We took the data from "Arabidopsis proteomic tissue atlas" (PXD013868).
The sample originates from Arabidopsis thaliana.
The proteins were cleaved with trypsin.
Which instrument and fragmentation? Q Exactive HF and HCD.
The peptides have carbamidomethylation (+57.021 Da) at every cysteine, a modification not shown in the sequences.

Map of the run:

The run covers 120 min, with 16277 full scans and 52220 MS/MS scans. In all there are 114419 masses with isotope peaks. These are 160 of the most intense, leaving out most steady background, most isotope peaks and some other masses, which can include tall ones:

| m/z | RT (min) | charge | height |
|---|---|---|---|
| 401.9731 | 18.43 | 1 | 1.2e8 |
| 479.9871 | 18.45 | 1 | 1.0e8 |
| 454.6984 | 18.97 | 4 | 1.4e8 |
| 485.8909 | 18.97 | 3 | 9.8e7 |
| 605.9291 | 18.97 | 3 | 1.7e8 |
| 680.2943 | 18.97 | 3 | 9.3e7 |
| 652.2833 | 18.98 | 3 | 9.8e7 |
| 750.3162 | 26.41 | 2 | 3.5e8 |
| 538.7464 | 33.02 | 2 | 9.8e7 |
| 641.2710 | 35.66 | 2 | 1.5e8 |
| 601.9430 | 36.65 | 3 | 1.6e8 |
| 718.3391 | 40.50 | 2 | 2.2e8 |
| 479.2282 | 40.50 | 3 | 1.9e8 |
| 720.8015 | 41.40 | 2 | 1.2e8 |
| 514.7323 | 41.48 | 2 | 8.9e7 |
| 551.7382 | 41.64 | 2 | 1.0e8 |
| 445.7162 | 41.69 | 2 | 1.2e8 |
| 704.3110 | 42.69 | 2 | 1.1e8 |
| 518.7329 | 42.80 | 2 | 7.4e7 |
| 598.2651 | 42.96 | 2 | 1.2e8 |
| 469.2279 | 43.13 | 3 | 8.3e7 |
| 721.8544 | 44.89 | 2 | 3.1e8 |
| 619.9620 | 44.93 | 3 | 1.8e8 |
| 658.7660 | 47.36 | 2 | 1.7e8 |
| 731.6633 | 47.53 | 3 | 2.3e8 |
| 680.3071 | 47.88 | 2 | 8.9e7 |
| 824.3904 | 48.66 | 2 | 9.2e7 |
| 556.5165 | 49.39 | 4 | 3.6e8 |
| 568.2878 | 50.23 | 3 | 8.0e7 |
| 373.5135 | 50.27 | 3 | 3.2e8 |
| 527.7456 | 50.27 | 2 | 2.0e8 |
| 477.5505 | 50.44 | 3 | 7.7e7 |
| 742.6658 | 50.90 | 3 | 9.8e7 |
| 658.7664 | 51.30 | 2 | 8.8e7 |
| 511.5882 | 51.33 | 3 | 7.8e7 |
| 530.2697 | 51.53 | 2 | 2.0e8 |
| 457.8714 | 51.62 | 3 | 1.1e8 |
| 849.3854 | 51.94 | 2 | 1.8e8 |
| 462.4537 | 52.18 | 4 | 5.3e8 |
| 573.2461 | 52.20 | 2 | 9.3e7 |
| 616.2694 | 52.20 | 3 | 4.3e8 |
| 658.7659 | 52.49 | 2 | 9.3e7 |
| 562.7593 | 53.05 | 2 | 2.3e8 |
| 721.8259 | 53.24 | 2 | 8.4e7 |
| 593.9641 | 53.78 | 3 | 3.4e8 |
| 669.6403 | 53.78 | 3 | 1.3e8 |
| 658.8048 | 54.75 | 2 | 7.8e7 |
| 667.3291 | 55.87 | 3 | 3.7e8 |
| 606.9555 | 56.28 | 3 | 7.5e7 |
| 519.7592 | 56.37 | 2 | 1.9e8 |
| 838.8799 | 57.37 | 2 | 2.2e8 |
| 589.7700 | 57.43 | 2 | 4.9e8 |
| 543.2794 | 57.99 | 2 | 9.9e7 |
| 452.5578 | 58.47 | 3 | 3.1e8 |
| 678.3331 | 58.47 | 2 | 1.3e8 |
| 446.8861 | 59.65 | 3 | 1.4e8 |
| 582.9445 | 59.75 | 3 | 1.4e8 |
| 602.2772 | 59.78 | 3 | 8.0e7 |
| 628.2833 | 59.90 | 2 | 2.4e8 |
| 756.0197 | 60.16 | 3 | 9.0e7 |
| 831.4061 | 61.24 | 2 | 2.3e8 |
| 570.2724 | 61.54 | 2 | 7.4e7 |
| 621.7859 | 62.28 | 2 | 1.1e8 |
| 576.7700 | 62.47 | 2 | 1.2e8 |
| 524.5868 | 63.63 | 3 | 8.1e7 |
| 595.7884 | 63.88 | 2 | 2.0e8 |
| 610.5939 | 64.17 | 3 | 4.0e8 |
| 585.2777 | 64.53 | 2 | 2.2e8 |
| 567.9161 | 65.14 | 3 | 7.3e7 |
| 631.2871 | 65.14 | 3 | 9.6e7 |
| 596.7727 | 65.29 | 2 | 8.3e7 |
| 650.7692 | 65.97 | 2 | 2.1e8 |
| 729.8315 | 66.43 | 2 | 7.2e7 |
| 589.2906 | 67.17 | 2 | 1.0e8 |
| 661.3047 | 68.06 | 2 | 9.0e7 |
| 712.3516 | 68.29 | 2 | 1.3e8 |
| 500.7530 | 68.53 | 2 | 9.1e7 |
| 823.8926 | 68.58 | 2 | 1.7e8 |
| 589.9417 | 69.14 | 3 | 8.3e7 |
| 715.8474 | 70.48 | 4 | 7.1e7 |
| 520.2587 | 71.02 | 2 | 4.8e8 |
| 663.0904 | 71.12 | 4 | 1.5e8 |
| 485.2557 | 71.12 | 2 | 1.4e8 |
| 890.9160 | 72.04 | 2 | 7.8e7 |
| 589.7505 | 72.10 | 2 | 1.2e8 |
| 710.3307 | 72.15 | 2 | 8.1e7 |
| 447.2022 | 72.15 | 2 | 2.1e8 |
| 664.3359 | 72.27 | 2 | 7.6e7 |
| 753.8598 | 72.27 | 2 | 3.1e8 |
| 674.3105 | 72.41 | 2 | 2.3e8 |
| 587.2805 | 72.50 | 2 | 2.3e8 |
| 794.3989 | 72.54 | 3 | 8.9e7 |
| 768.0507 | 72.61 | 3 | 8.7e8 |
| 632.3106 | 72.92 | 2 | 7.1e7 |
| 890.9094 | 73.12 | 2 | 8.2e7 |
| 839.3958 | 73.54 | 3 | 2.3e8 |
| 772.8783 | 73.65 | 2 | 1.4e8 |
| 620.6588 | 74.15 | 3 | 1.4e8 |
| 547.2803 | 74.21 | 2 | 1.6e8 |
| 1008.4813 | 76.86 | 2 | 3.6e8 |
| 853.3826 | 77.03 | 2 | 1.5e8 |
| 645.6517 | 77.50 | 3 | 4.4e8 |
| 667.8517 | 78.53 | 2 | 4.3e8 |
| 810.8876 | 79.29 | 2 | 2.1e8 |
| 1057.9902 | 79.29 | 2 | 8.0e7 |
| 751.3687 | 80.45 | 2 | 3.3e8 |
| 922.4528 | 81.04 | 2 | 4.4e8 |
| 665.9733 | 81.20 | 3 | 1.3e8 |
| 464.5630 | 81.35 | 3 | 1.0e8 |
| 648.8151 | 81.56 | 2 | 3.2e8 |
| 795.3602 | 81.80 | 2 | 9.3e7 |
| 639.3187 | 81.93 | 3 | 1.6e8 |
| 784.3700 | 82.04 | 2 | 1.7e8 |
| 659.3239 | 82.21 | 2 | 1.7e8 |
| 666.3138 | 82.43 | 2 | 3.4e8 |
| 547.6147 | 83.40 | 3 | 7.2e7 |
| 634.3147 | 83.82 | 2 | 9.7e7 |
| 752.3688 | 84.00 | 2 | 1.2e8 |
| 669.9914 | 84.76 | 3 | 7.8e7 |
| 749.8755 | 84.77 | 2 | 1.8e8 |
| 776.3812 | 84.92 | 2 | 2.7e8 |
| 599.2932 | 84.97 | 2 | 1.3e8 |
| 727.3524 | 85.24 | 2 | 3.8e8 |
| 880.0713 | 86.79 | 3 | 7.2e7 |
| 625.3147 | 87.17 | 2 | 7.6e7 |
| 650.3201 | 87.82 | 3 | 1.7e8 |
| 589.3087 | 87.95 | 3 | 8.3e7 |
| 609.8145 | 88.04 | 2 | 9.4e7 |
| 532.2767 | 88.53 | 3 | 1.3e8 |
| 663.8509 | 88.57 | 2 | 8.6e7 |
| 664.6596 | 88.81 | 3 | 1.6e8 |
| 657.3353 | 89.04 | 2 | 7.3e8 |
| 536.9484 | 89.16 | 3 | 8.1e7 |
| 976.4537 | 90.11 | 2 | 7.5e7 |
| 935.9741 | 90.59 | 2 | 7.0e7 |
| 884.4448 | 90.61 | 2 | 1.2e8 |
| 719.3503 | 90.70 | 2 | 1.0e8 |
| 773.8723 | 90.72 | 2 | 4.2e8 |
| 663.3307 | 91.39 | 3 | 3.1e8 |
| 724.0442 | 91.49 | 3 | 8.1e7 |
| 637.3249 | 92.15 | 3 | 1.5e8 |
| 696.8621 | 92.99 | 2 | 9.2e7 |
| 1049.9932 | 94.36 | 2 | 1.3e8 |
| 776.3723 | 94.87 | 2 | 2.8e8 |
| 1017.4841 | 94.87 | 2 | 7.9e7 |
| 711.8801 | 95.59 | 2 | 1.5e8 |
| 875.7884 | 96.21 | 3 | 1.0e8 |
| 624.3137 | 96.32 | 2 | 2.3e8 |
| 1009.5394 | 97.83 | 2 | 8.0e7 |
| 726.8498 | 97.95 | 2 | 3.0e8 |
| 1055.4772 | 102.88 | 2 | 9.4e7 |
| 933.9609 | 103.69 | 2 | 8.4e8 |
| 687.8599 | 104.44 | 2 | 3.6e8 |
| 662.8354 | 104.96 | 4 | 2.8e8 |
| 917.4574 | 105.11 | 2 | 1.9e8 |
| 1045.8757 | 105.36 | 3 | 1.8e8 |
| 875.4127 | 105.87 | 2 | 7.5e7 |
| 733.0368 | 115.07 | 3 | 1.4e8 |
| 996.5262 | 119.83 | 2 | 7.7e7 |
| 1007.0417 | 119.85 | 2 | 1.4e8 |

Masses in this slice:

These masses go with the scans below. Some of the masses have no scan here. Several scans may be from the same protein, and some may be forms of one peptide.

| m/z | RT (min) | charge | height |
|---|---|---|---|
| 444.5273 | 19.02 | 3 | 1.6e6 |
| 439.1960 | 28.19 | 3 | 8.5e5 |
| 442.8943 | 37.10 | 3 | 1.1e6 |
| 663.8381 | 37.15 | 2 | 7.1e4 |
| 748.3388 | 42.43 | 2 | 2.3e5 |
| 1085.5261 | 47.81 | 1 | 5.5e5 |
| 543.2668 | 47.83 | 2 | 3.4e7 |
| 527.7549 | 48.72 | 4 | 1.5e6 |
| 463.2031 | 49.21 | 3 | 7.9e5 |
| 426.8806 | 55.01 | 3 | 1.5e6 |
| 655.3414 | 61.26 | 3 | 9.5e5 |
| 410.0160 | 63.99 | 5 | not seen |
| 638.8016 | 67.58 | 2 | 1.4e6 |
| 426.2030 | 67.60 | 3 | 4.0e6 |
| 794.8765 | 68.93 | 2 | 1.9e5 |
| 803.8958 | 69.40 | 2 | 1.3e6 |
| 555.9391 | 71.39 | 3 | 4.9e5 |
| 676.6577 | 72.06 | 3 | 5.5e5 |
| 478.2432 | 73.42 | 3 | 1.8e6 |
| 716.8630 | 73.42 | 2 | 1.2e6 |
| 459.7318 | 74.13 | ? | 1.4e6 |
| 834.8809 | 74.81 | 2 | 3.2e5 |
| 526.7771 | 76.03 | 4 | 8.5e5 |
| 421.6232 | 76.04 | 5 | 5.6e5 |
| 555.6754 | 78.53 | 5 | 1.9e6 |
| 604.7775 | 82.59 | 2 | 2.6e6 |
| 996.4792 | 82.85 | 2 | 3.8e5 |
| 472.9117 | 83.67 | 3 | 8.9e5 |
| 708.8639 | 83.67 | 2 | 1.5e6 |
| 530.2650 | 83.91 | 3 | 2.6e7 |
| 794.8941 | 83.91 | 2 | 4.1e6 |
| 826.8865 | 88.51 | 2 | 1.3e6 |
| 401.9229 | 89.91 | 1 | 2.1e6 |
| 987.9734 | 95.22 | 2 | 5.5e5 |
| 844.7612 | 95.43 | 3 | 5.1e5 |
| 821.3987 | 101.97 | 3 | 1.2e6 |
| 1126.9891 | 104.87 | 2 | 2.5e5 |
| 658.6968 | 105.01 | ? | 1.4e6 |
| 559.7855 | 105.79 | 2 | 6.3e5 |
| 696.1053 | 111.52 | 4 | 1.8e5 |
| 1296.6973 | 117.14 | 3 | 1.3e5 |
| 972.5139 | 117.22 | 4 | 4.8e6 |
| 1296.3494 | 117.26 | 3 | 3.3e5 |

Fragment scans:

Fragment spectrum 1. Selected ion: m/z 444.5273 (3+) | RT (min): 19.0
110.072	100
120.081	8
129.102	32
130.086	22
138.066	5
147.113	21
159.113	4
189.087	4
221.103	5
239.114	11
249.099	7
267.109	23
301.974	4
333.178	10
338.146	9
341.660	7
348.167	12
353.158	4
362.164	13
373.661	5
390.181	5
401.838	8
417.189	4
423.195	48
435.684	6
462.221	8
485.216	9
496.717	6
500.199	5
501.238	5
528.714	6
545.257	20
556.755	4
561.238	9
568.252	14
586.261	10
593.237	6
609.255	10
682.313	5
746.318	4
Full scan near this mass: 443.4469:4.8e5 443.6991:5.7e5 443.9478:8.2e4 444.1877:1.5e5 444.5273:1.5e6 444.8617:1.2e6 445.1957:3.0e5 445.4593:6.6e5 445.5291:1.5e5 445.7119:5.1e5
First choice: HEAFTHM(+15.99)EGEK (prob. 99%)
From: Pantothenate kinase 2 (PANK2, Q8L5Y9)
Fragment annotation: y1 at 147.113, y3 at 333.178, y4 at 462.221, y5 at 609.255, y6 at 746.318, y6^2 at 373.661, b2 at 267.109, b3 at 338.146, b4 at 485.216, b5 at 586.261, b6^2 at 362.164, b7^2 at 435.684, b8^2 at 500.199, b9^2 at 528.714, b10^2 at 593.237, y1-H2O at 129.102, y1-NH3 at 130.086, y5-CH4SO at 545.257, y6-CH4SO at 682.313, y6-CH4SO^2 at 341.660, b2-H2O at 249.099, b5-H2O at 568.252, b6-H2O^2 at 353.158, a2 at 239.114, parent-CH4SO^3 at 423.195, immonium H at 110.072, immonium F at 120.081

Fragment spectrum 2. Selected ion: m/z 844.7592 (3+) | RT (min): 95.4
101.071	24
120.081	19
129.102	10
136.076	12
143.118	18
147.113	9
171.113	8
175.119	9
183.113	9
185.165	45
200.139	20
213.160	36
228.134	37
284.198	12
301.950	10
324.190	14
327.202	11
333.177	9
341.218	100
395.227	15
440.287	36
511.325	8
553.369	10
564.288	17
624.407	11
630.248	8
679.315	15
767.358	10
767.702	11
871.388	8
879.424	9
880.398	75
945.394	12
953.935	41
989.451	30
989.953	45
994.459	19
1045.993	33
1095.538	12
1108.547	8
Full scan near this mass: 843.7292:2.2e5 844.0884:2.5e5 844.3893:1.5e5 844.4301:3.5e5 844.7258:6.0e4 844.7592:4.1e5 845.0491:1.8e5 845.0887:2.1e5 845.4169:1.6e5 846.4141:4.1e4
First choice: IVQVLAFPTDSDHLISDDQFNR at M+2 (prob. 90%)
From: ABC transporter B family member 6 (ABCB6, Q8LPT1)
Fragment annotation: y1 at 175.119, y4 at 564.288, y5 at 679.315, y8 at 994.459, y15^2 at 880.398, y16^2 at 953.935, y17^2 at 989.451, y18^2 at 1045.993, b2 at 213.160, b3 at 341.218, b4 at 440.287, b5 at 553.369, b6 at 624.407, y15-H2O^2 at 871.388, b3-NH3 at 324.190, a2 at 185.165, internal VQ-CO at 200.139, internal VQ at 228.134, internal VLA at 284.198, internal VQV at 327.202, immonium Q at 101.071, immonium F at 120.081, y17^2+i at 989.953

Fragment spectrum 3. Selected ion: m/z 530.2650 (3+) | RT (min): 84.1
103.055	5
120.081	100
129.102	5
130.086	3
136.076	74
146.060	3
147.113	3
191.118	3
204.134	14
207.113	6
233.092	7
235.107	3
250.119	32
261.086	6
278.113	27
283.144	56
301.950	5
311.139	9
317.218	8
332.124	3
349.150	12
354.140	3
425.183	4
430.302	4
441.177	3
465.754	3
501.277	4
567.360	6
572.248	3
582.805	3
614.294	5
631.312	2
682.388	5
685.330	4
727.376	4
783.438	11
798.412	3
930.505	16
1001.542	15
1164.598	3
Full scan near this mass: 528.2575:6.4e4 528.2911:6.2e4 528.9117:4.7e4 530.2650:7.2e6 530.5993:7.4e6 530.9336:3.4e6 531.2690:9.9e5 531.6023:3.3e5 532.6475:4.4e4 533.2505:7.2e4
First choice: FYNYAFTDHILGK (prob. 99%)
From: S-protein homolog (F13M14.26, Q9CAE8)
Fragment annotation: y1 at 147.113, y2 at 204.134, y3 at 317.218, y4 at 430.302, y5 at 567.360, y6 at 682.388, y7 at 783.438, y8 at 930.505, y8^2 at 465.754, y9 at 1001.542, y9^2 at 501.277, y10 at 1164.598, y10^2 at 582.805, b2 at 311.139, b3 at 425.183, y1-H2O at 129.102, y1-NH3 at 130.086, y11-NH3^2 at 631.312, a2 at 283.144, internal YA-CO at 207.113, internal YA at 235.107, internal YN-CO at 250.119, internal YN at 278.113, internal NYA at 349.150, internal TDH at 354.140, internal YNY at 441.177, immonium F at 120.081, immonium Y at 136.076

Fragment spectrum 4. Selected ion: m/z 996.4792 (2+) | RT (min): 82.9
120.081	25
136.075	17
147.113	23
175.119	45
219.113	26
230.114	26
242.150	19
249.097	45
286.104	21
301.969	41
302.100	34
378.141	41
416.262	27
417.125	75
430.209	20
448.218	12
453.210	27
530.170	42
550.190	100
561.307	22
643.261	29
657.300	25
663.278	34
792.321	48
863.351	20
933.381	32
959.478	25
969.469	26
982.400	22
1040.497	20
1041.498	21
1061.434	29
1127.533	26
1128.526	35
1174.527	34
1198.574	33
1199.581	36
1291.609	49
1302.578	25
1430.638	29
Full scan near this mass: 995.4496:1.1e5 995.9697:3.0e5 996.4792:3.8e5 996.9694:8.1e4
First choice: FATQLQQLQEM(+15.99)GFYDR at M+1 (prob. 99%)
From: Ubiquitin domain-containing protein DSK2a (DSK2A, Q9SII9)
Fragment annotation: y1 at 175.119, y3 at 453.210, y5 at 657.300, y7 at 933.381, y8 at 1061.434, y9 at 1174.527, y10 at 1302.578, y11 at 1430.638, b2 at 219.113, b4 at 448.218, b5 at 561.307, b4-H2O at 430.209, immonium F at 120.081, immonium Y at 136.075

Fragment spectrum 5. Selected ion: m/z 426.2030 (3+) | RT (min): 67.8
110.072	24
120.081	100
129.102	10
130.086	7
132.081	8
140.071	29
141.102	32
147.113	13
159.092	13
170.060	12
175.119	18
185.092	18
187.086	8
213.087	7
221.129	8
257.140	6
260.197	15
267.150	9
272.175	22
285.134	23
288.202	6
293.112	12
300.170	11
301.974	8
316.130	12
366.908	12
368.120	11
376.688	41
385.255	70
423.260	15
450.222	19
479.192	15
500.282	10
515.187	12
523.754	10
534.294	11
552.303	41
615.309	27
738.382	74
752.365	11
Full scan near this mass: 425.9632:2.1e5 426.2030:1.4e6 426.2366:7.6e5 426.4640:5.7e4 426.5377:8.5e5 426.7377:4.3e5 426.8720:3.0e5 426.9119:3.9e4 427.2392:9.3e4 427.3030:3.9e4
First choice: ETFFHDDPLR (prob. 99%)
From: Sulfate transporter 1.2 (SULTR1;2, Q9MAX3) (or a close relative)
Fragment annotation: y1 at 175.119, y2 at 288.202, y3 at 385.255, y4 at 500.282, y5 at 615.309, y6 at 752.365, y6^2 at 376.688, y7^2 at 450.222, y8^2 at 523.754, b2-H2O at 213.087, internal FH-CO at 257.140, internal FH at 285.134, internal HDD at 368.120, internal FHDD at 515.187, immonium H at 110.072, immonium F at 120.081

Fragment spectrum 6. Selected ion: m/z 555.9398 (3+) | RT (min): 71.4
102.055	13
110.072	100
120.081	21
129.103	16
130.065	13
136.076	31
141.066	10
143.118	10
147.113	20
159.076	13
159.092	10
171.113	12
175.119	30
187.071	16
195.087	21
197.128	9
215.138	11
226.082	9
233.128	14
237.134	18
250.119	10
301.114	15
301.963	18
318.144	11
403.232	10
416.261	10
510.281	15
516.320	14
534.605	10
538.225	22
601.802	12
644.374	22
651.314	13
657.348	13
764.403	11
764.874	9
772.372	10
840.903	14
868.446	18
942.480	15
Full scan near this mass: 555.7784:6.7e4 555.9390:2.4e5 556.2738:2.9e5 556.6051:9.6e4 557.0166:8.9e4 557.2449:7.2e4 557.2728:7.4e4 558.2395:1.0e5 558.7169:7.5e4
First choice: HGLDDLM(+15.99)SHQLVER (prob. 99%)
From: Pantothenate kinase 2 (PANK2, Q8L5Y9)
Fragment annotation: y1 at 175.119, y3 at 403.232, y4 at 516.320, y5 at 644.374, y13^2 at 764.874, b2 at 195.087, b5 at 538.225, b6 at 651.314, y6-NH3 at 764.403, parent-CH4SO^3 at 534.605, immonium E at 102.055, immonium H at 110.072

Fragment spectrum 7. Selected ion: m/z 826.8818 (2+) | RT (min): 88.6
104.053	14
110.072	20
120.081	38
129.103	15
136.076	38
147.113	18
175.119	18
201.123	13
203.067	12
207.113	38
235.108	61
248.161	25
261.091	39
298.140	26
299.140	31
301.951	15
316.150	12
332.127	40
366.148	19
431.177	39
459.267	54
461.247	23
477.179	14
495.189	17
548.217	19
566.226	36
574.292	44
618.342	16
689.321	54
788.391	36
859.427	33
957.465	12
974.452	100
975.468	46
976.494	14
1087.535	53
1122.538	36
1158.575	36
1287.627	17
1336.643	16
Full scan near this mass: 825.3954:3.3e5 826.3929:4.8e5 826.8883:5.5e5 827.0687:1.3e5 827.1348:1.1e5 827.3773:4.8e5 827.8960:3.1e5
First choice: SFMEAIDAVDN(+0.98)GINR (prob. 98%)
From: Metal-dependent protein hydrolase (MJC20.7, F4K000)
Fragment annotation: y1 at 175.119, y4 at 459.267, y5 at 574.292, y6 at 689.321, y7 at 788.391, y8 at 859.427, y9 at 974.452, y10 at 1087.535, y11 at 1158.575, y12 at 1287.627, b2 at 235.108, b3 at 366.148, b4 at 495.189, b5 at 566.226, b4-H2O at 477.179, b5-H2O at 548.217, a2 at 207.113, internal ME at 261.091, internal MEA at 332.127, immonium M at 104.053, immonium F at 120.081

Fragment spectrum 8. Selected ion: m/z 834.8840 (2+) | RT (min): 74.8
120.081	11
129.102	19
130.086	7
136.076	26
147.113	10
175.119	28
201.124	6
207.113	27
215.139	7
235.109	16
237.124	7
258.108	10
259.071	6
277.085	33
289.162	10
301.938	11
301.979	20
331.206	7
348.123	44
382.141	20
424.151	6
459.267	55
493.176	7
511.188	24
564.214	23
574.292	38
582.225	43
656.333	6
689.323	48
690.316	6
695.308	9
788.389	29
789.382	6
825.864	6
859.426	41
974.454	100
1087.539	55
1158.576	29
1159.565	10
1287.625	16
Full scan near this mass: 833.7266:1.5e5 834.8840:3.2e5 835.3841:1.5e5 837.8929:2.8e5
Compared with scan 7, this peptide measures about 16.00 Da heavier. The peaks in common include scan 7's y5, y6, y7, y8, y9, y10, y11 and y12. Shifted by that mass: scan 7's b4 to 511.188, b5 to 582.225.
First choice: SFM(+15.99)EAIDAVDN(+0.98)GINR (prob. 99%)
From: Metal-dependent protein hydrolase (MJC20.7, F4K000)
Fragment annotation: y1 at 175.119, y2 at 289.162, y4 at 459.267, y5 at 574.292, y6 at 689.323, y7 at 788.389, y8 at 859.426, y9 at 974.454, y10 at 1087.539, y11 at 1158.576, y12 at 1287.625, b2 at 235.109, b3 at 382.141, b4 at 511.188, b5 at 582.225, b6 at 695.308, b4-H2O at 493.176, b5-H2O at 564.214, a2 at 207.113, internal M(+15.99)E at 277.085, internal M(+15.99)EA at 348.123, internal FM(+15.99)E at 424.151, immonium F at 120.081

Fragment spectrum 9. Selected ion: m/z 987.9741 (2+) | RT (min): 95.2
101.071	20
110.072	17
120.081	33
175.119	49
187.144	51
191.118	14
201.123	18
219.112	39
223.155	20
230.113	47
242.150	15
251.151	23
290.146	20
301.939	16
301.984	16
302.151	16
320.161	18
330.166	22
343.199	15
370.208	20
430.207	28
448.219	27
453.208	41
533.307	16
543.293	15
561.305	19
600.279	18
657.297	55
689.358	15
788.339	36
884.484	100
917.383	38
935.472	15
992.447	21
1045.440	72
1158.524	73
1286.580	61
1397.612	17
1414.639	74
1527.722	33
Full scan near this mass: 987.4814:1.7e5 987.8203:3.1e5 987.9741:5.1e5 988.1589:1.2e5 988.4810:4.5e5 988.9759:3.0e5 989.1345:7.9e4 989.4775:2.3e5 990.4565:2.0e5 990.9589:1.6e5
First choice: FATQLQQLQEMGFYDR (prob. 99%)
From: Ubiquitin domain-containing protein DSK2a (DSK2A, Q9SII9)
Fragment annotation: y1 at 175.119, y2 at 290.146, y3 at 453.208, y4 at 600.279, y5 at 657.297, y6 at 788.339, y7 at 917.383, y8 at 1045.440, y9 at 1158.524, y10 at 1286.580, y11 at 1414.639, y12 at 1527.722, b2 at 219.112, b3 at 320.161, b4 at 448.219, b5 at 561.305, b6 at 689.358, y11-NH3 at 1397.612, b3-H2O at 302.151, b4-H2O at 430.207, b5-H2O at 543.293, a2 at 191.118, a5 at 533.307, internal TQ at 230.113, internal QL at 242.150, internal TQL at 343.199, internal QLQ at 370.208, immonium Q at 101.071, immonium F at 120.081

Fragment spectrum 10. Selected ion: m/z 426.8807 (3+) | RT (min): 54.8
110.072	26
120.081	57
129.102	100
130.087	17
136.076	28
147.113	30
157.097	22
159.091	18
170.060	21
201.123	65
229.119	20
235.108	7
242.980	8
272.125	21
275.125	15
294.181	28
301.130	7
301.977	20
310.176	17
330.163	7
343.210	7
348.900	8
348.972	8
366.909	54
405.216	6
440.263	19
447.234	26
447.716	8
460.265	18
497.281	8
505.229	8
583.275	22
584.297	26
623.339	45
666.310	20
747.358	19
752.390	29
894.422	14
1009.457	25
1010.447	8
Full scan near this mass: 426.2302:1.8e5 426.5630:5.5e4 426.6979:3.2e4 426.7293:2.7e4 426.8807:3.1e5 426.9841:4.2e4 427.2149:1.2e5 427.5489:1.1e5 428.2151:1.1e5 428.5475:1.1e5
First choice: LGVDFYHHYK (prob. 99%)
From: Probable inactive beta-glucosidase 25 (BGLU25, O82772)
Fragment annotation: y1 at 147.113, y2 at 310.176, y3 at 447.234, y4 at 584.297, y5 at 747.358, y6 at 894.422, y6^2 at 447.716, y7 at 1009.457, y7^2 at 505.229, y9^2 at 583.275, y1-H2O at 129.102, y1-NH3 at 130.087, internal GVD at 272.125, immonium H at 110.072, immonium F at 120.081, immonium Y at 136.076

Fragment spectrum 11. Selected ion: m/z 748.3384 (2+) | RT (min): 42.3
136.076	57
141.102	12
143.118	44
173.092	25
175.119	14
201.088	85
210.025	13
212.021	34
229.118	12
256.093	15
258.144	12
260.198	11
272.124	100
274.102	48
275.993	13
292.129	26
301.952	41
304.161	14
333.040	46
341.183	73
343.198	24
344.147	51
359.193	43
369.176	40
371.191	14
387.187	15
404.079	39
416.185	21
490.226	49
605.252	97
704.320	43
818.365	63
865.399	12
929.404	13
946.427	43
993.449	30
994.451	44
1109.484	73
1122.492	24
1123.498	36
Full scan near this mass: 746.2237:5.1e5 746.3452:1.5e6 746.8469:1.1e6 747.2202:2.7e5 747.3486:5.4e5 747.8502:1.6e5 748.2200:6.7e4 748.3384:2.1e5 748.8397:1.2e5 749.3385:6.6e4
First choice: ESGIYQNVN(+0.98)GEER (prob. 99%)
From: S-protein homolog (F13M14.26, Q9CAE8)
Fragment annotation: y1 at 175.119, y2 at 304.161, y4 at 490.226, y5 at 605.252, y6 at 704.320, y7 at 818.365, y8 at 946.427, y9 at 1109.484, b3 at 274.102, b4 at 387.187, y6-NH3^2 at 344.147, y8-NH3 at 929.404, b3-H2O at 256.093, b4-H2O at 369.176, a4 at 359.193, internal SGI at 258.144, internal VN(+0.98)G at 272.124, internal YQ at 292.129, immonium Y at 136.076

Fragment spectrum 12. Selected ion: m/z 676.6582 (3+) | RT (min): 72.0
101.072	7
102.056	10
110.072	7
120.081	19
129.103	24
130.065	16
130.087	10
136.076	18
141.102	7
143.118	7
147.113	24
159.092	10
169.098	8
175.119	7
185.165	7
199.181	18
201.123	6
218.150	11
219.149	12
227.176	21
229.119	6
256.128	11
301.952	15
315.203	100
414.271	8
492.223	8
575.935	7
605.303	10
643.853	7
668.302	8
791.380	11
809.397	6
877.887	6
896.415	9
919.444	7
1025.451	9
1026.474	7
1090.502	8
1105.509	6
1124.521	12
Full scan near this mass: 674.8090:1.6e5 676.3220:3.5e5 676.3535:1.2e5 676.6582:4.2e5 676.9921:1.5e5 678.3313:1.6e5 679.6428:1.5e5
First choice: EGSVHLWQGDEDM(+15.99)LVPAK at M+1 (prob. 90%)
From: hypothetical protein (AT9943_LOCUS5466, A0A7G2E788)
Fragment annotation: y1 at 147.113, y2 at 218.150, y3 at 315.203, y4 at 414.271, y10 at 1090.502, b7 at 809.397, y1-H2O at 129.103, y1-NH3 at 130.087, y2-NH3 at 201.123, b5-H2O at 492.223, b6-H2O at 605.303, b7-H2O at 791.380, b8-H2O at 919.444, a1 at 102.056, internal PA-CO at 141.102, internal PA at 169.098, immonium Q at 101.072, immonium H at 110.072, immonium W at 159.092

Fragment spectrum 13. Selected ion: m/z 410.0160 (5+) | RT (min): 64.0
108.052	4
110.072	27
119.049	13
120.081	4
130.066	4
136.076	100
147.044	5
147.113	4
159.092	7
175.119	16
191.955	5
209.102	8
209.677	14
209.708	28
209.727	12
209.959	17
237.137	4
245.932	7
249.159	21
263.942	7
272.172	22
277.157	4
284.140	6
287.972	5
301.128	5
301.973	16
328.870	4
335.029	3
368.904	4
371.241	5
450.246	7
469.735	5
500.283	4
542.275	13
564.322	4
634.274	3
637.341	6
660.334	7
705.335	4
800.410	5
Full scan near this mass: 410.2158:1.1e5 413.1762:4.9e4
First choice: YLAHQLPWVHYHEVPR at M+1 (prob. 98%)
From: hypothetical protein (AT9943_LOCUS5466, A0A7G2E788)
Fragment annotation: y1 at 175.119, y2 at 272.172, y3 at 371.241, y4 at 500.283, y5 at 637.341, y6 at 800.410, y10^2 at 660.334, b2 at 277.157, a2 at 249.159, internal AH at 209.102, internal VH at 237.137, internal PW at 284.140, internal HY at 301.128, internal LAHQ at 450.246, immonium H at 110.072, immonium Y at 136.076, immonium W at 159.092

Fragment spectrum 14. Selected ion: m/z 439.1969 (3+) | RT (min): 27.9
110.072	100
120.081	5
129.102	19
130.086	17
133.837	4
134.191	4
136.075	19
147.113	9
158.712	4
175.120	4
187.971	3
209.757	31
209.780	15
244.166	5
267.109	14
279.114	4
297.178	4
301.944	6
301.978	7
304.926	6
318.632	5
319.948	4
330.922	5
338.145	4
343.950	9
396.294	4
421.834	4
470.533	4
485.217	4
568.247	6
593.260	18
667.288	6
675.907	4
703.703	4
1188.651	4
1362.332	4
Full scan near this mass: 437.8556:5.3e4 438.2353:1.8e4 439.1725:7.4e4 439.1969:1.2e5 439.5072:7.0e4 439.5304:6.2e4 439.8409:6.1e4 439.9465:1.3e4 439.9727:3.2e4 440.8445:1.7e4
Relative to scan 1, this peptide measures about 15.99 Da lighter. Shared peaks include that scan's b2, b3, b4 and y1. Moved by the same mass: scan 1's y5 to 593.260.
First choice: HEAFTHMEGEK (prob. 99%)
From: Pantothenate kinase 2 (PANK2, Q8L5Y9)
Fragment annotation: y1 at 147.113, y5 at 593.260, b2 at 267.109, b3 at 338.145, b4 at 485.217, y1-H2O at 129.102, y1-NH3 at 130.086, b5-H2O at 568.247, immonium H at 110.072, immonium F at 120.081

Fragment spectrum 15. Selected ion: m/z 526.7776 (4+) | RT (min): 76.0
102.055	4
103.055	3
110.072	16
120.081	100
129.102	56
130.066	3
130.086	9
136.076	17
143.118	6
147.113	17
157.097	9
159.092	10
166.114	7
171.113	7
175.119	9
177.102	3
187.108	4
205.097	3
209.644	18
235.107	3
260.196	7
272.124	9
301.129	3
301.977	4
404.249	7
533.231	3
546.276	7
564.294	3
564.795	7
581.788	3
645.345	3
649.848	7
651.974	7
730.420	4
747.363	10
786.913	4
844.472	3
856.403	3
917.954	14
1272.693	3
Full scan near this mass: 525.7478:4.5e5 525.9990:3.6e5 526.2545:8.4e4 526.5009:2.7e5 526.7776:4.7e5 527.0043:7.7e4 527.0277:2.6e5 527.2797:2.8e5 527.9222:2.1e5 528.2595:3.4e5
Against scan 10, the neutral mass is about 825.46 Da heavier. Shared peaks include that scan's y1. Shifted by that mass, divided by the ion's charge: that scan's y3 to 1272.693 (y10 here), y7^2 to 917.954 (y14^2 here).
First choice: LGVDFYHHYKEDVQLLK (prob. 90%)
From: Probable inactive beta-glucosidase 25 (BGLU25, O82772)
Fragment annotation: y1 at 147.113, y2 at 260.196, y7 at 844.472, y10 at 1272.693, y12^2 at 786.913, y14^2 at 917.954, b2 at 171.113, y1-H2O at 129.102, y1-NH3 at 130.086, a2 at 143.118, internal GV at 157.097, internal GVD at 272.124, internal YH at 301.129, immonium E at 102.055, immonium H at 110.072, immonium F at 120.081, immonium Y at 136.076

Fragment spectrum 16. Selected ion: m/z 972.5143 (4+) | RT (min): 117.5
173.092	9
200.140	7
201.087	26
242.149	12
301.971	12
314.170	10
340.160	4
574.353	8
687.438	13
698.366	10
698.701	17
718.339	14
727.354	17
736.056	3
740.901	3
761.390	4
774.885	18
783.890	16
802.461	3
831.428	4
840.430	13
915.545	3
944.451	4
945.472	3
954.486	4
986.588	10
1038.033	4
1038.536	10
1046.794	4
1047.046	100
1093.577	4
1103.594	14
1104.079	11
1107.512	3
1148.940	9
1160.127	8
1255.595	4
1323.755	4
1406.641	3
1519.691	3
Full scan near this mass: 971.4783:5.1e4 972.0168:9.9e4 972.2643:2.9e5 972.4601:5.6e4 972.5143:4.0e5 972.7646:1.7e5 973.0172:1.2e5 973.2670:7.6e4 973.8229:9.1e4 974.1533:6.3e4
First choice: AEIQGNLEERDPTILLPNQSDDISHLALDIGGSLIK at M+2 (prob. 90%)
From: Pantothenate kinase 2 (PANK2, Q8L5Y9)
Fragment annotation: y6 at 574.353, y7 at 687.438, y8 at 802.461, y9 at 915.545, y10 at 986.588, y13 at 1323.755, y20^2 at 1047.046, y20^3 at 698.366, y21^2 at 1103.594, y21^3 at 736.056, y22^2 at 1160.127, b2 at 201.087, b3 at 314.170, b11 at 1255.595, b13^2 at 727.354, b14^2 at 783.890, b15^2 at 840.430, y20-H2O^2 at 1038.033, y20-NH3^2 at 1038.536, b13-H2O^2 at 718.339, b14-H2O^2 at 774.885, b15-H2O^2 at 831.428, a2 at 173.092, internal IQ at 242.149, internal PNQ at 340.160, y20^3+i at 698.701

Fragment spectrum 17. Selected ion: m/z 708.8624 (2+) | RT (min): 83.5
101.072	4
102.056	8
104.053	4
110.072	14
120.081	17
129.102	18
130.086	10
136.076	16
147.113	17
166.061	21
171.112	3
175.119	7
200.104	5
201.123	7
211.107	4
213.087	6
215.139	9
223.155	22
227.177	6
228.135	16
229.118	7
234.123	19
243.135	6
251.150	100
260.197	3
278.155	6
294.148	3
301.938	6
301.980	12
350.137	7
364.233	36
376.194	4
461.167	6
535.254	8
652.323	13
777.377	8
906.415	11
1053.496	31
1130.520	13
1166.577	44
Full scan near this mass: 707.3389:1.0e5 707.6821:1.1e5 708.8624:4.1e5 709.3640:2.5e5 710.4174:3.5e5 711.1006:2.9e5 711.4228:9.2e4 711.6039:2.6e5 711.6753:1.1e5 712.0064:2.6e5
First choice: LHLFELEQEMK (prob. 99%)
From: Metal-dependent protein hydrolase (MJC20.7, F4K000)
Fragment annotation: y1 at 147.113, y2 at 278.155, y4 at 535.254, y6 at 777.377, y7 at 906.415, y8 at 1053.496, y9 at 1166.577, y10^2 at 652.323, b2 at 251.150, b3 at 364.233, y1-H2O at 129.102, y1-NH3 at 130.086, a2 at 223.155, internal EL-CO at 215.139, internal EL at 243.135, immonium Q at 101.072, immonium E at 102.056, immonium M at 104.053, immonium H at 110.072, immonium F at 120.081

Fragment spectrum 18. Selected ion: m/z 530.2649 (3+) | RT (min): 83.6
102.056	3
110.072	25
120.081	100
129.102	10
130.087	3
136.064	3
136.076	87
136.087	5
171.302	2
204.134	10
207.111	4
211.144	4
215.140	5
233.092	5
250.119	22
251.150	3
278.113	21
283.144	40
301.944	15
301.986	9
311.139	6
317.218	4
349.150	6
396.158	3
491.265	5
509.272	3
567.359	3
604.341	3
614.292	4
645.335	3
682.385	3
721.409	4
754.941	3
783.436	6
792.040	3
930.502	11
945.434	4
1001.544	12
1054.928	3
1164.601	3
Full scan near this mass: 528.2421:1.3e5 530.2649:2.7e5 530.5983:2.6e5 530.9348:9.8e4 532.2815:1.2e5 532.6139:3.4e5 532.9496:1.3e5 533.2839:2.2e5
Same precursor as scan 3. Recurring here: scan 3's y2, y3, y5, y6, y7, y8, y9 and y10.
First choice: FYNYAFTDHILGK (prob. 99%)
From: S-protein homolog (F13M14.26, Q9CAE8)
Fragment annotation: y2 at 204.134, y3 at 317.218, y5 at 567.359, y6 at 682.385, y7 at 783.436, y8 at 930.502, y9 at 1001.544, y10 at 1164.601, b2 at 311.139, y1-H2O at 129.102, y1-NH3 at 130.087, a2 at 283.144, internal YN-CO at 250.119, internal HI at 251.150, internal YN at 278.113, internal NYA at 349.150, immonium H at 110.072, immonium F at 120.081, immonium Y at 136.076

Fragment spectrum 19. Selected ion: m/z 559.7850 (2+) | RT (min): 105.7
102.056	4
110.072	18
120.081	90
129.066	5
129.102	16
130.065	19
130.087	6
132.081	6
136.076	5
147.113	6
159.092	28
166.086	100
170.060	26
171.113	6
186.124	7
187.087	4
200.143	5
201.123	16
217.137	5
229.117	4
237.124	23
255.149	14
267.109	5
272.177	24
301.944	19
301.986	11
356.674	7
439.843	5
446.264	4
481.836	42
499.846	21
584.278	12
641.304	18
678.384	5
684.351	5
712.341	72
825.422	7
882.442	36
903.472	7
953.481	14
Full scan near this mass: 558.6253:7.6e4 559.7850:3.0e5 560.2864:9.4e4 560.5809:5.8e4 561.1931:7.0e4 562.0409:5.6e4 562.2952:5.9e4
First choice: HEGFLGALGAF (prob. 99%)
From: Pantothenate kinase 2 (PANK2, Q8L5Y9) (or a close relative)
Fragment annotation: y1 at 166.086, y2 at 237.124, b2 at 267.109, b5 at 584.278, b6 at 641.304, b7 at 712.341, b7^2 at 356.674, b8 at 825.422, b9 at 882.442, b10 at 953.481, a7 at 684.351, internal GA at 129.066, internal LG at 171.113, immonium E at 102.056, immonium H at 110.072, immonium F at 120.081

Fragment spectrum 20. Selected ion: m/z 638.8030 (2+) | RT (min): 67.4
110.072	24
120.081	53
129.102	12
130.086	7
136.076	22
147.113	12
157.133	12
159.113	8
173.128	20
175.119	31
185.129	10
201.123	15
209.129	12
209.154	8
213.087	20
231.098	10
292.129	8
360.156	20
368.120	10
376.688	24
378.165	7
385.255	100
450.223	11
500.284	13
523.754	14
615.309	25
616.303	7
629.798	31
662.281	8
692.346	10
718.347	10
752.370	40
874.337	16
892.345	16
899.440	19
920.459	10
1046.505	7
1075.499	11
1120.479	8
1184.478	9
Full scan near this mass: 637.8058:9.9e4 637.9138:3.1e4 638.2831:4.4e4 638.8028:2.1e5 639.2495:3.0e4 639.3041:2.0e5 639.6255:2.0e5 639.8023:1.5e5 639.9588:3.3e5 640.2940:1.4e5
The same neutral mass as scan 5, at another charge and at about the same time. The peaks in common include scan 5's y1, y3, y4, y5, y6, y6^2, y7^2 and y8^2.
First choice: ETFFHDDPLR (prob. 99%)
From: Sulfate transporter 1.2 (SULTR1;2, Q9MAX3) (or a close relative)
Fragment annotation: y1 at 175.119, y3 at 385.255, y4 at 500.284, y5 at 615.309, y6 at 752.370, y6^2 at 376.688, y7 at 899.440, y7^2 at 450.223, y8 at 1046.505, y8^2 at 523.754, b2 at 231.098, b3 at 378.165, b7 at 892.345, b2-H2O at 213.087, b3-H2O at 360.156, b7-H2O at 874.337, parent-H2O^2 at 629.798, internal HDD at 368.120, immonium H at 110.072, immonium F at 120.081

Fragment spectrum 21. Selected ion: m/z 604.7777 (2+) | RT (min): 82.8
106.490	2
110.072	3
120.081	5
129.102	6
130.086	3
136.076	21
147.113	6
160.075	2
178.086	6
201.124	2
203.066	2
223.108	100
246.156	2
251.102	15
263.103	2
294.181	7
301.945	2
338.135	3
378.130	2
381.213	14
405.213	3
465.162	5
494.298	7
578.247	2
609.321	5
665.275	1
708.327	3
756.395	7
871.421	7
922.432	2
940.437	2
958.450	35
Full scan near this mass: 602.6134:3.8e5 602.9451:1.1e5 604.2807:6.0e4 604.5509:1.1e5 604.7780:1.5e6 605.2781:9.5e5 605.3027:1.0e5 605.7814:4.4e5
First choice: SYSDFDISFK (prob. 99%)
From: Vacuolar-sorting receptor 1 (VSR1, P93026)
Fragment annotation: y1 at 147.113, y2 at 294.181, y3 at 381.213, y4 at 494.298, y5 at 609.321, y6 at 756.395, y7 at 871.421, y8 at 958.450, b2 at 251.102, b3 at 338.135, y1-H2O at 129.102, y1-NH3 at 130.086, y8-H2O at 940.437, a2 at 223.108, internal IS at 201.124, internal SD at 203.066, internal DF at 263.103, internal DFD at 378.130, internal SDFD at 465.162, immonium F at 120.081, immonium Y at 136.076

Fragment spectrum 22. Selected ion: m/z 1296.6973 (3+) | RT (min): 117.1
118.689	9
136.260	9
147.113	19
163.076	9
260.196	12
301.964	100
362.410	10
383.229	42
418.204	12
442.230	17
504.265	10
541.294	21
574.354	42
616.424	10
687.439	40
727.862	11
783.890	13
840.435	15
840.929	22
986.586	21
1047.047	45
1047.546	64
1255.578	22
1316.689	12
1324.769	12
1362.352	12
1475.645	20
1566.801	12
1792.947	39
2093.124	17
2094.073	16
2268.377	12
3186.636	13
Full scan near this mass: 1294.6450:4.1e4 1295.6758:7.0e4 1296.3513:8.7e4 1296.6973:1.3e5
First choice: AEIQGNLEERDPTILLPNQSDDISHLALDIGGSLIK at M+3 (prob. 65%); alternatively AEIQGNLEERDPTILLPN(+0.98)QSDDISHLALDIGGSLIK at M+2 (prob. 15%); alternatively AEIQGNLEERDPTILLPNQ(+0.98)SDDISHLALDIGGSLIK at M+2 (prob. 5%)
The 1 Da shift has two readings: isotope or deamidation.
From: Pantothenate kinase 2 (PANK2, Q8L5Y9)
Fragment annotation under the best match: y1 at 147.113, y2 at 260.196, y6 at 574.354, y7 at 687.439, y10 at 986.586, y20^2 at 1047.047, b4 at 442.230, b11 at 1255.578, b14^2 at 783.890, b15^2 at 840.435, b16 at 1792.947, y20^2+i at 1047.546

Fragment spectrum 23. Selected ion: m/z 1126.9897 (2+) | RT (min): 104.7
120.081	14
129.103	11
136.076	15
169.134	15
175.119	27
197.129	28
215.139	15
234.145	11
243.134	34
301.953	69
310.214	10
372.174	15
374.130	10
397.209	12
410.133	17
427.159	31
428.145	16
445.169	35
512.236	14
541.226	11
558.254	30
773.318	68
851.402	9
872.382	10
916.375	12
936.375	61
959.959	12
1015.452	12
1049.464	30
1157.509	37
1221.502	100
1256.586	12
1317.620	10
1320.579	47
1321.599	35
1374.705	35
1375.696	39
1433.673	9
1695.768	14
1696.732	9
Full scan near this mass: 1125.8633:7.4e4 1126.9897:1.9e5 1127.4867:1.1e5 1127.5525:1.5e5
First choice: GDNSAIDM(+15.99)LVGDIYGGM(+15.99)DYSK (prob. 99%)
From: Pantothenate kinase 2 (PANK2, Q8L5Y9)
Fragment annotation: y2 at 234.145, y3 at 397.209, y4 at 512.236, y7 at 773.318, y8 at 936.375, y9 at 1049.464, y11 at 1221.502, y12 at 1320.579, y13 at 1433.673, b4 at 374.130, b5 at 445.169, b6 at 558.254, b13 at 1317.620, y1-H2O at 129.103, y8-CH4SO at 872.382, y11-CH4SO at 1157.509, y12-CH4SO at 1256.586, b5-H2O at 427.159, b5-NH3 at 428.145, b6-NH3 at 541.226, b9-NH3 at 916.375, b10-NH3 at 1015.452, immonium Y at 136.076

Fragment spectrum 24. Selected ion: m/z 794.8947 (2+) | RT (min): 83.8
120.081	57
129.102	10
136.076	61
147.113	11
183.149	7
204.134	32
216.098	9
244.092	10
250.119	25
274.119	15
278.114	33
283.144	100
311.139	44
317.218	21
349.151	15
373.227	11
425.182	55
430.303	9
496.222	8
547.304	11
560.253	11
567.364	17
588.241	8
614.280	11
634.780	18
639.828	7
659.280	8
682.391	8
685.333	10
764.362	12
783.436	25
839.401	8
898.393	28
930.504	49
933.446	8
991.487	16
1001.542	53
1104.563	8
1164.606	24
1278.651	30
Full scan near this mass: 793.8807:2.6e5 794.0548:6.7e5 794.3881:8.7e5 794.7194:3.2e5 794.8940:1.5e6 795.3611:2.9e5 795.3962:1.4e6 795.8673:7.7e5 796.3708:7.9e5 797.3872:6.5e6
Same neutral mass as scan 3, at another charge and at about the same time. The peaks in common include that scan's y3, y4, y5, y6, y7, y8, y9 and y10.
First choice: FYNYAFTDHILGK (prob. 99%)
From: S-protein homolog (F13M14.26, Q9CAE8)
Fragment annotation: y1 at 147.113, y2 at 204.134, y3 at 317.218, y4 at 430.303, y5 at 567.364, y6 at 682.391, y7 at 783.436, y8 at 930.504, y9 at 1001.542, y10 at 1164.606, y11 at 1278.651, y11^2 at 639.828, b2 at 311.139, b3 at 425.182, b4 at 588.241, b5 at 659.280, y1-H2O at 129.102, a2 at 283.144, a4 at 560.253, internal YN-CO at 250.119, internal YN at 278.114, internal NYA at 349.151, internal NYAF at 496.222, immonium F at 120.081, immonium Y at 136.076

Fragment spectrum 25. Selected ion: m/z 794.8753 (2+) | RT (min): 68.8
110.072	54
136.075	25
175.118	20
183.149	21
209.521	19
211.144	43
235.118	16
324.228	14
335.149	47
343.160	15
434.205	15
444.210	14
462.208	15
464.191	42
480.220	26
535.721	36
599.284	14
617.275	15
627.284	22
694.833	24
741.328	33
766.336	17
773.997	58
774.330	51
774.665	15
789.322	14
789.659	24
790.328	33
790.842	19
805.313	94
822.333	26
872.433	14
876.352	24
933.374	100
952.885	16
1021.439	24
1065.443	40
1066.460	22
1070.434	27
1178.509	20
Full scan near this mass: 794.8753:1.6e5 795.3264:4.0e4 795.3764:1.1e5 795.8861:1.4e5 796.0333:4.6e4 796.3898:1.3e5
First choice: AEPLITMDTPEEDK (prob. 90%)
From: Vacuolar-sorting receptor 1 (VSR1, P93026)
Fragment annotation: y5 at 617.275, y9 at 1065.443, y10 at 1178.509, y12^2 at 694.833

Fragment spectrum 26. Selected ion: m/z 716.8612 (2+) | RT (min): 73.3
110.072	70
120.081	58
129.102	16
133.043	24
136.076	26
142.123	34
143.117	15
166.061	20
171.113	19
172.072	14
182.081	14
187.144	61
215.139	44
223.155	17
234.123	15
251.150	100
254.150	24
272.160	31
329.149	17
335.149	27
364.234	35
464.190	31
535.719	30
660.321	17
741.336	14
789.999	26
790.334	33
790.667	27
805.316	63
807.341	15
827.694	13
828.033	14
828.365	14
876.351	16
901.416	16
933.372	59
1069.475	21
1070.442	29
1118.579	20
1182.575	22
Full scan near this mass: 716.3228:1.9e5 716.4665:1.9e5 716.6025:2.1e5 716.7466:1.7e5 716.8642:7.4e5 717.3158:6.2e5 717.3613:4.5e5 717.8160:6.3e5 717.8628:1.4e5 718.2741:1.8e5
Compared with scan 17, the neutral mass is about 16.00 Da heavier. The peaks in common include scan 17's b2 and b3. Moved by the same mass, divided by the ion's charge: scan 17's y8 to 1069.475, y9 to 1182.575, y10^2 to 660.321.
First choice: LHLFELEQEM(+15.99)K (prob. 90%)
From: Metal-dependent protein hydrolase (MJC20.7, F4K000)
Fragment annotation: y8 at 1069.475, y9 at 1182.575, y10^2 at 660.321, b2 at 251.150, b3 at 364.234, y1-H2O at 129.102, y9-CH4SO at 1118.579, a2 at 223.155, immonium H at 110.072, immonium F at 120.081

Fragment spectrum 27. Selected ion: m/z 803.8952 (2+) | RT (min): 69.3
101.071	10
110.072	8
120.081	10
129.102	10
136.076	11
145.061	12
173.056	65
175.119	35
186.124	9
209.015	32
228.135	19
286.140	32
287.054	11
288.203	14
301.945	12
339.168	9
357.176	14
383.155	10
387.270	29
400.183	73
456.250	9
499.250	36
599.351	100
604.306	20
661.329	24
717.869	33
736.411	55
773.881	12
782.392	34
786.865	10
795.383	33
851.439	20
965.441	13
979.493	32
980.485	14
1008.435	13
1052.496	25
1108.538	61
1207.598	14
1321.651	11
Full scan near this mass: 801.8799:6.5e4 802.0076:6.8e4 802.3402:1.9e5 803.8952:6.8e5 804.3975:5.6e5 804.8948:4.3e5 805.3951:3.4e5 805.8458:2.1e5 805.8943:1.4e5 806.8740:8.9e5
First choice: (+43.01)-ELNVEQDHPDVLR (prob. 90%)
From: Metal-dependent protein hydrolase (MJC20.7, F4K000)
Fragment annotation: y1 at 175.119, y2 at 288.203, y3 at 387.270, y5 at 599.351, y6 at 736.411, y7 at 851.439, y8 at 979.493, y9 at 1108.538, y10 at 1207.598, y10^2 at 604.306, y11 at 1321.651, y11^2 at 661.329, y12^2 at 717.869, b1 at 173.056, b2 at 286.140, b3 at 400.183, b4 at 499.250, b8 at 1008.435, b3-NH3 at 383.155, a1 at 145.061, parent-NH3^2 at 795.383, internal LN at 228.135, internal VEQ-H2O at 339.168, internal VEQ at 357.176, immonium Q at 101.071, immonium H at 110.072

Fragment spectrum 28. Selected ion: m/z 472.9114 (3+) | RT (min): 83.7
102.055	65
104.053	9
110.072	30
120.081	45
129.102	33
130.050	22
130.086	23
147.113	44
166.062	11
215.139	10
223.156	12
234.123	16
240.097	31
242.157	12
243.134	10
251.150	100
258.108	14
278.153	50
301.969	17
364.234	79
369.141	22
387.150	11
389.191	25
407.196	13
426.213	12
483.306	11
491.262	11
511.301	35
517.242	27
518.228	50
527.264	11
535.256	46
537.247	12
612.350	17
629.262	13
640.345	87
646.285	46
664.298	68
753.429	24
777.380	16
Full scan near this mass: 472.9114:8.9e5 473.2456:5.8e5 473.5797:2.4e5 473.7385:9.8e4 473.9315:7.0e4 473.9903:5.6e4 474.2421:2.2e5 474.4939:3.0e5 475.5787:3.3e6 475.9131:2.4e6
The same neutral mass as scan 17, in a different charge state and at about the same time. The peaks in common include that scan's b2, b3, y1, y2, y4 and y6.
First choice: LHLFELEQEMK (prob. 99%)
From: Metal-dependent protein hydrolase (MJC20.7, F4K000)
Fragment annotation: y1 at 147.113, y2 at 278.153, y3 at 407.196, y4 at 535.256, y5 at 664.298, y6 at 777.380, y6^2 at 389.191, b2 at 251.150, b3 at 364.234, b4 at 511.301, b5 at 640.345, b6 at 753.429, y1-H2O at 129.102, y1-NH3 at 130.086, y4-H2O at 517.242, y4-NH3 at 518.228, y5-H2O at 646.285, a2 at 223.156, a4 at 483.306, a5 at 612.350, internal EL-CO at 215.139, internal EQ-H2O at 240.097, internal EL at 243.134, internal EQ at 258.108, internal EQE-H2O at 369.141, internal EQE at 387.150, internal HLFE at 527.264, immonium E at 102.055, immonium M at 104.053, immonium H at 110.072, immonium F at 120.081

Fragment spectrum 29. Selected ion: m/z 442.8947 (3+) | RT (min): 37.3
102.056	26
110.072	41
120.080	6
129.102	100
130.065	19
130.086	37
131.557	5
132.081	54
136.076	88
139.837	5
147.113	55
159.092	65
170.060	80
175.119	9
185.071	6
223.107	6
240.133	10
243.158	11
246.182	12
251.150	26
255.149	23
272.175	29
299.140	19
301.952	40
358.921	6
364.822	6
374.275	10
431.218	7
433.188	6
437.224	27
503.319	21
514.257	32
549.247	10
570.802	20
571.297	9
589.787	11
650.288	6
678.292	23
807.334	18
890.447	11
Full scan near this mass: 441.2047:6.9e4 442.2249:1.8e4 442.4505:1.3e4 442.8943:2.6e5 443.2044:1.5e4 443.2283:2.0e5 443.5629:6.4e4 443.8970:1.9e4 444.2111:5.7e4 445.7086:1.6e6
First choice: WLHEEEEKVK (prob. 99%)
From: Sulfate transporter 1.2 (SULTR1;2, Q9MAX3)
Fragment annotation: y1 at 147.113, y2 at 246.182, y3 at 374.275, y4 at 503.319, y7 at 890.447, y8^2 at 514.257, y9^2 at 570.802, y1-H2O at 129.102, y1-NH3 at 130.086, y4-H2O^2 at 243.158, a2 at 272.175, immonium E at 102.056, immonium H at 110.072, immonium W at 159.092

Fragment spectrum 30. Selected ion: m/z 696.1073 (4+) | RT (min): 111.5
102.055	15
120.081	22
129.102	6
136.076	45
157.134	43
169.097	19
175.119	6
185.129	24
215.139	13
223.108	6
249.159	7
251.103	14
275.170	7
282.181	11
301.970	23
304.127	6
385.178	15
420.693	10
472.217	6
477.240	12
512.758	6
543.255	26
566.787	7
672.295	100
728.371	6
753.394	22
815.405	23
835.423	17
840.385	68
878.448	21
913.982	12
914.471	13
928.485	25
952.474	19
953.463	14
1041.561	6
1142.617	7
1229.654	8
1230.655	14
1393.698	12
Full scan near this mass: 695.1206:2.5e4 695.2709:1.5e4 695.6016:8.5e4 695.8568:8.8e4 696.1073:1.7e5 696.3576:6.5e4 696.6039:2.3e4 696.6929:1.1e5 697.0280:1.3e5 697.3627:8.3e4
First choice: RDAEAEPALASYLYSTILSHSSLER at M+2 (prob. 99%)
From: Serine acetyltransferase 5 (SAT5, Q42538)
Fragment annotation: y1 at 175.119, y6 at 728.371, y7 at 815.405, y8 at 928.485, y9 at 1041.561, y10 at 1142.617, y11 at 1229.654, y13^2 at 753.394, y15^2 at 878.448, y16^2 at 913.982, b4 at 472.217, b5 at 543.255, b6 at 672.295, b7^2 at 385.178, b8 at 840.385, b8^2 at 420.693, b9 at 953.463, b9^2 at 477.240, b10^2 at 512.758, internal AL-CO at 157.134, internal PA at 169.097, internal AL at 185.129, internal TI at 215.139, internal SY-CO at 223.108, internal SY at 251.103, internal PAL at 282.181, immonium E at 102.055, immonium Y at 136.076, y11+i at 1230.655

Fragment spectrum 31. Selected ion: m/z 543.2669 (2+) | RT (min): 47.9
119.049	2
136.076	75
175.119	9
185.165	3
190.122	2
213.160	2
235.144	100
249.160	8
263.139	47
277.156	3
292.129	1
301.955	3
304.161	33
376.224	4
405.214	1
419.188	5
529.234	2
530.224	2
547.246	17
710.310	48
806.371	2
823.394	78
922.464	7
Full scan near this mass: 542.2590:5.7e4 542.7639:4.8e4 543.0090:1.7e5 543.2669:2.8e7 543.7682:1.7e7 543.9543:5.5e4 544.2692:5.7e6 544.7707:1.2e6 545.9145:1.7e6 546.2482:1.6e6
First choice: YVIYQDER (prob. 99%)
From: Metal-dependent protein hydrolase (MJC20.7, F4K000)
Fragment annotation: y1 at 175.119, y2 at 304.161, y3 at 419.188, y4 at 547.246, y5 at 710.310, y6 at 823.394, y7 at 922.464, b2 at 263.139, b3 at 376.224, y4-H2O at 529.234, y4-NH3 at 530.224, y6-NH3 at 806.371, a2 at 235.144, internal VI-CO at 185.165, internal VI at 213.160, internal IY-CO at 249.160, internal IY at 277.156, internal YQ at 292.129, internal IYQ at 405.214, immonium Y at 136.076

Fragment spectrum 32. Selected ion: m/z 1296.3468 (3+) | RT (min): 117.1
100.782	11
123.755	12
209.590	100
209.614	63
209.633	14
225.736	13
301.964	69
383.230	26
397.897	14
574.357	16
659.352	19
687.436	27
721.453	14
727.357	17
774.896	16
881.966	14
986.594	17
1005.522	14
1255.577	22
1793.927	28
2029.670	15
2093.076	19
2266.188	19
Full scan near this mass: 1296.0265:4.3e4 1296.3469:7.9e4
First choice: AEIQGN(+0.98)LEERDPTILLPNQSDDISHLALDIGGSLIK at M+1 (prob. 25%); alternatively AEIQGNLEERDPTILLPNQSDDISHLALDIGGSLIK at M+2 (prob. 20%); alternatively AEIQ(+0.98)GNLEERDPTILLPNQSDDISHLALDIGGSLIK at M+1 (prob. 10%)
The 1 Da shift has two readings: isotope or deamidation.
From: Pantothenate kinase 2 (PANK2, Q8L5Y9), if the peptide is right
Fragment annotation under the best match: y6 at 574.357, y7 at 687.436, y10 at 986.594, y20 at 2093.076, b7 at 727.357, b16 at 1793.927

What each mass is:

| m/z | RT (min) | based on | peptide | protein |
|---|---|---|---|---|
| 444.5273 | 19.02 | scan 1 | HEAFTHM(+15.99)EGEK | PANK2 |
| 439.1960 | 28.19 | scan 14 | HEAFTHMEGEK | PANK2 |
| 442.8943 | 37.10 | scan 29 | WLHEEEEKVK | SULTR1;2 |
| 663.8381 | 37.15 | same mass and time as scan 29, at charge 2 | WLHEEEEKVK | SULTR1;2 |
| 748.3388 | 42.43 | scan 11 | ESGIYQNVN(+0.98)GEER | F13M14.26 |
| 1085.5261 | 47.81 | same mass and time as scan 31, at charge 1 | YVIYQDER | MJC20.7 |
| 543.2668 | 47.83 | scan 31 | YVIYQDER | MJC20.7 |
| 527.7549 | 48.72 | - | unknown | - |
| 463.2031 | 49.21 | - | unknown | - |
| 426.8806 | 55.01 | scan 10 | LGVDFYHHYK | BGLU25 |
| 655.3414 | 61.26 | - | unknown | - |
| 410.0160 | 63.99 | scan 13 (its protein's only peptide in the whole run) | YLAHQLPWVHYHEVPR at M+1 | hypothetical protein (A0A7G2E788) (rests on one peptide) |
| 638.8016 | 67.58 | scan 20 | ETFFHDDPLR | SULTR1;2 (or a close relative) |
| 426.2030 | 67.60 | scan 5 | ETFFHDDPLR | SULTR1;2 (or a close relative) |
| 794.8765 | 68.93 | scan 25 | AEPLITMDTPEEDK | VSR1 |
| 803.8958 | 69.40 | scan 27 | (+43.01)-ELNVEQDHPDVLR | MJC20.7 |
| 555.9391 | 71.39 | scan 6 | HGLDDLM(+15.99)SHQLVER | PANK2 |
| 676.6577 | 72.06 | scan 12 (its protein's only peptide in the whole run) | EGSVHLWQGDEDM(+15.99)LVPAK at M+1 | hypothetical protein (A0A7G2E788) (rests on one peptide) |
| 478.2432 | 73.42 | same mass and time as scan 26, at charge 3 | LHLFELEQEM(+15.99)K | MJC20.7 |
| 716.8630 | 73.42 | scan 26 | LHLFELEQEM(+15.99)K | MJC20.7 |
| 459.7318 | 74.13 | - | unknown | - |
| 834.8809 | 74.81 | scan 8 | SFM(+15.99)EAIDAVDN(+0.98)GINR | MJC20.7 |
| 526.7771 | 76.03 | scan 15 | LGVDFYHHYKEDVQLLK | BGLU25 |
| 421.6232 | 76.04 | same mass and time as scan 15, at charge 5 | LGVDFYHHYKEDVQLLK | BGLU25 |
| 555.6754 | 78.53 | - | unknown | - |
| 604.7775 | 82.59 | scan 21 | SYSDFDISFK | VSR1 |
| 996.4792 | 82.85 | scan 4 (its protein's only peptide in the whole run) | FATQLQQLQEM(+15.99)GFYDR at M+1 | DSK2A (rests on one peptide) |
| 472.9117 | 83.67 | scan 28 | LHLFELEQEMK | MJC20.7 |
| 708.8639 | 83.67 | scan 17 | LHLFELEQEMK | MJC20.7 |
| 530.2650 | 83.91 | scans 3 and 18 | FYNYAFTDHILGK | F13M14.26 |
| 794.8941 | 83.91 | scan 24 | FYNYAFTDHILGK | F13M14.26 |
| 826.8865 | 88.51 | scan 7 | SFMEAIDAVDN(+0.98)GINR | MJC20.7 |
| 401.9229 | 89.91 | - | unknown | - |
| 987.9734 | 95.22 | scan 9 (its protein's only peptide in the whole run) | FATQLQQLQEMGFYDR | DSK2A (rests on one peptide) |
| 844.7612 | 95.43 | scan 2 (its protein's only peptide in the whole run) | IVQVLAFPTDSDHLISDDQFNR at M+2 | ABCB6 (rests on one peptide) |
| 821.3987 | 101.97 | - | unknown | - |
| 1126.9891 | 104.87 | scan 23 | GDNSAIDM(+15.99)LVGDIYGGM(+15.99)DYSK | PANK2 |
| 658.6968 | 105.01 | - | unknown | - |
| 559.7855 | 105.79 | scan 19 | HEGFLGALGAF | PANK2 (or a close relative) |
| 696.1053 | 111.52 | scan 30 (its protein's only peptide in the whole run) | RDAEAEPALASYLYSTILSHSSLER at M+2 | SAT5 (rests on one peptide) |
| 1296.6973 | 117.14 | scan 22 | AEIQGNLEERDPTILLPNQSDDISHLALDIGGSLIK at M+3 (uncertain) | PANK2 |
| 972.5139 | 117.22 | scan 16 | AEIQGNLEERDPTILLPNQSDDISHLALDIGGSLIK at M+2 | PANK2 |
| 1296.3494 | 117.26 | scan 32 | AEIQGN(+0.98)LEERDPTILLPNQSDDISHLALDIGGSLIK at M+1 (only a guess) | PANK2, if the peptide is right |

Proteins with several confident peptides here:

- Scans 1, 6, 14, 16, 19, 22 and 23: 5 peptides of Pantothenate kinase 2 (PANK2, Q8L5Y9). These scans cover residues 55-90, 218-228, 297-317, 411-421 and 427-440 of its 901 residues. 1 of the peptides could also come from a close relative. Scan 32 may belong here too.
- Scans 3, 11, 18 and 24: 2 peptides of S-protein homolog (F13M14.26, Q9CAE8). These scans cover residues 57-69 and 109-121 of its 132 residues.
- Scans 5, 20 and 29: 2 peptides of Sulfate transporter 1.2 (SULTR1;2, Q9MAX3). These scans cover residues 48-57 and 556-565 of its 653 residues. 1 of the peptides could also come from a close relative.
- Scans 7, 8, 17, 26, 27, 28 and 31: 4 peptides of Metal-dependent protein hydrolase (MJC20.7, F4K000). These scans cover residues 148-160, 168-182, 278-288 and 295-302 of its 373 residues.
- Scans 10 and 15: 2 peptides of Probable inactive beta-glucosidase 25 (BGLU25, O82772). These scans cover residues 87-103 of its 531 residues.
- Scans 12 and 13: 2 peptides of hypothetical protein (AT9943_LOCUS5466, A0A7G2E788). These scans cover residues 305-322 and 326-341 of its 762 residues.
- Scans 21 and 25: 2 peptides of Vacuolar-sorting receptor 1 (VSR1, P93026). These scans cover residues 72-81 and 122-135 of its 623 residues.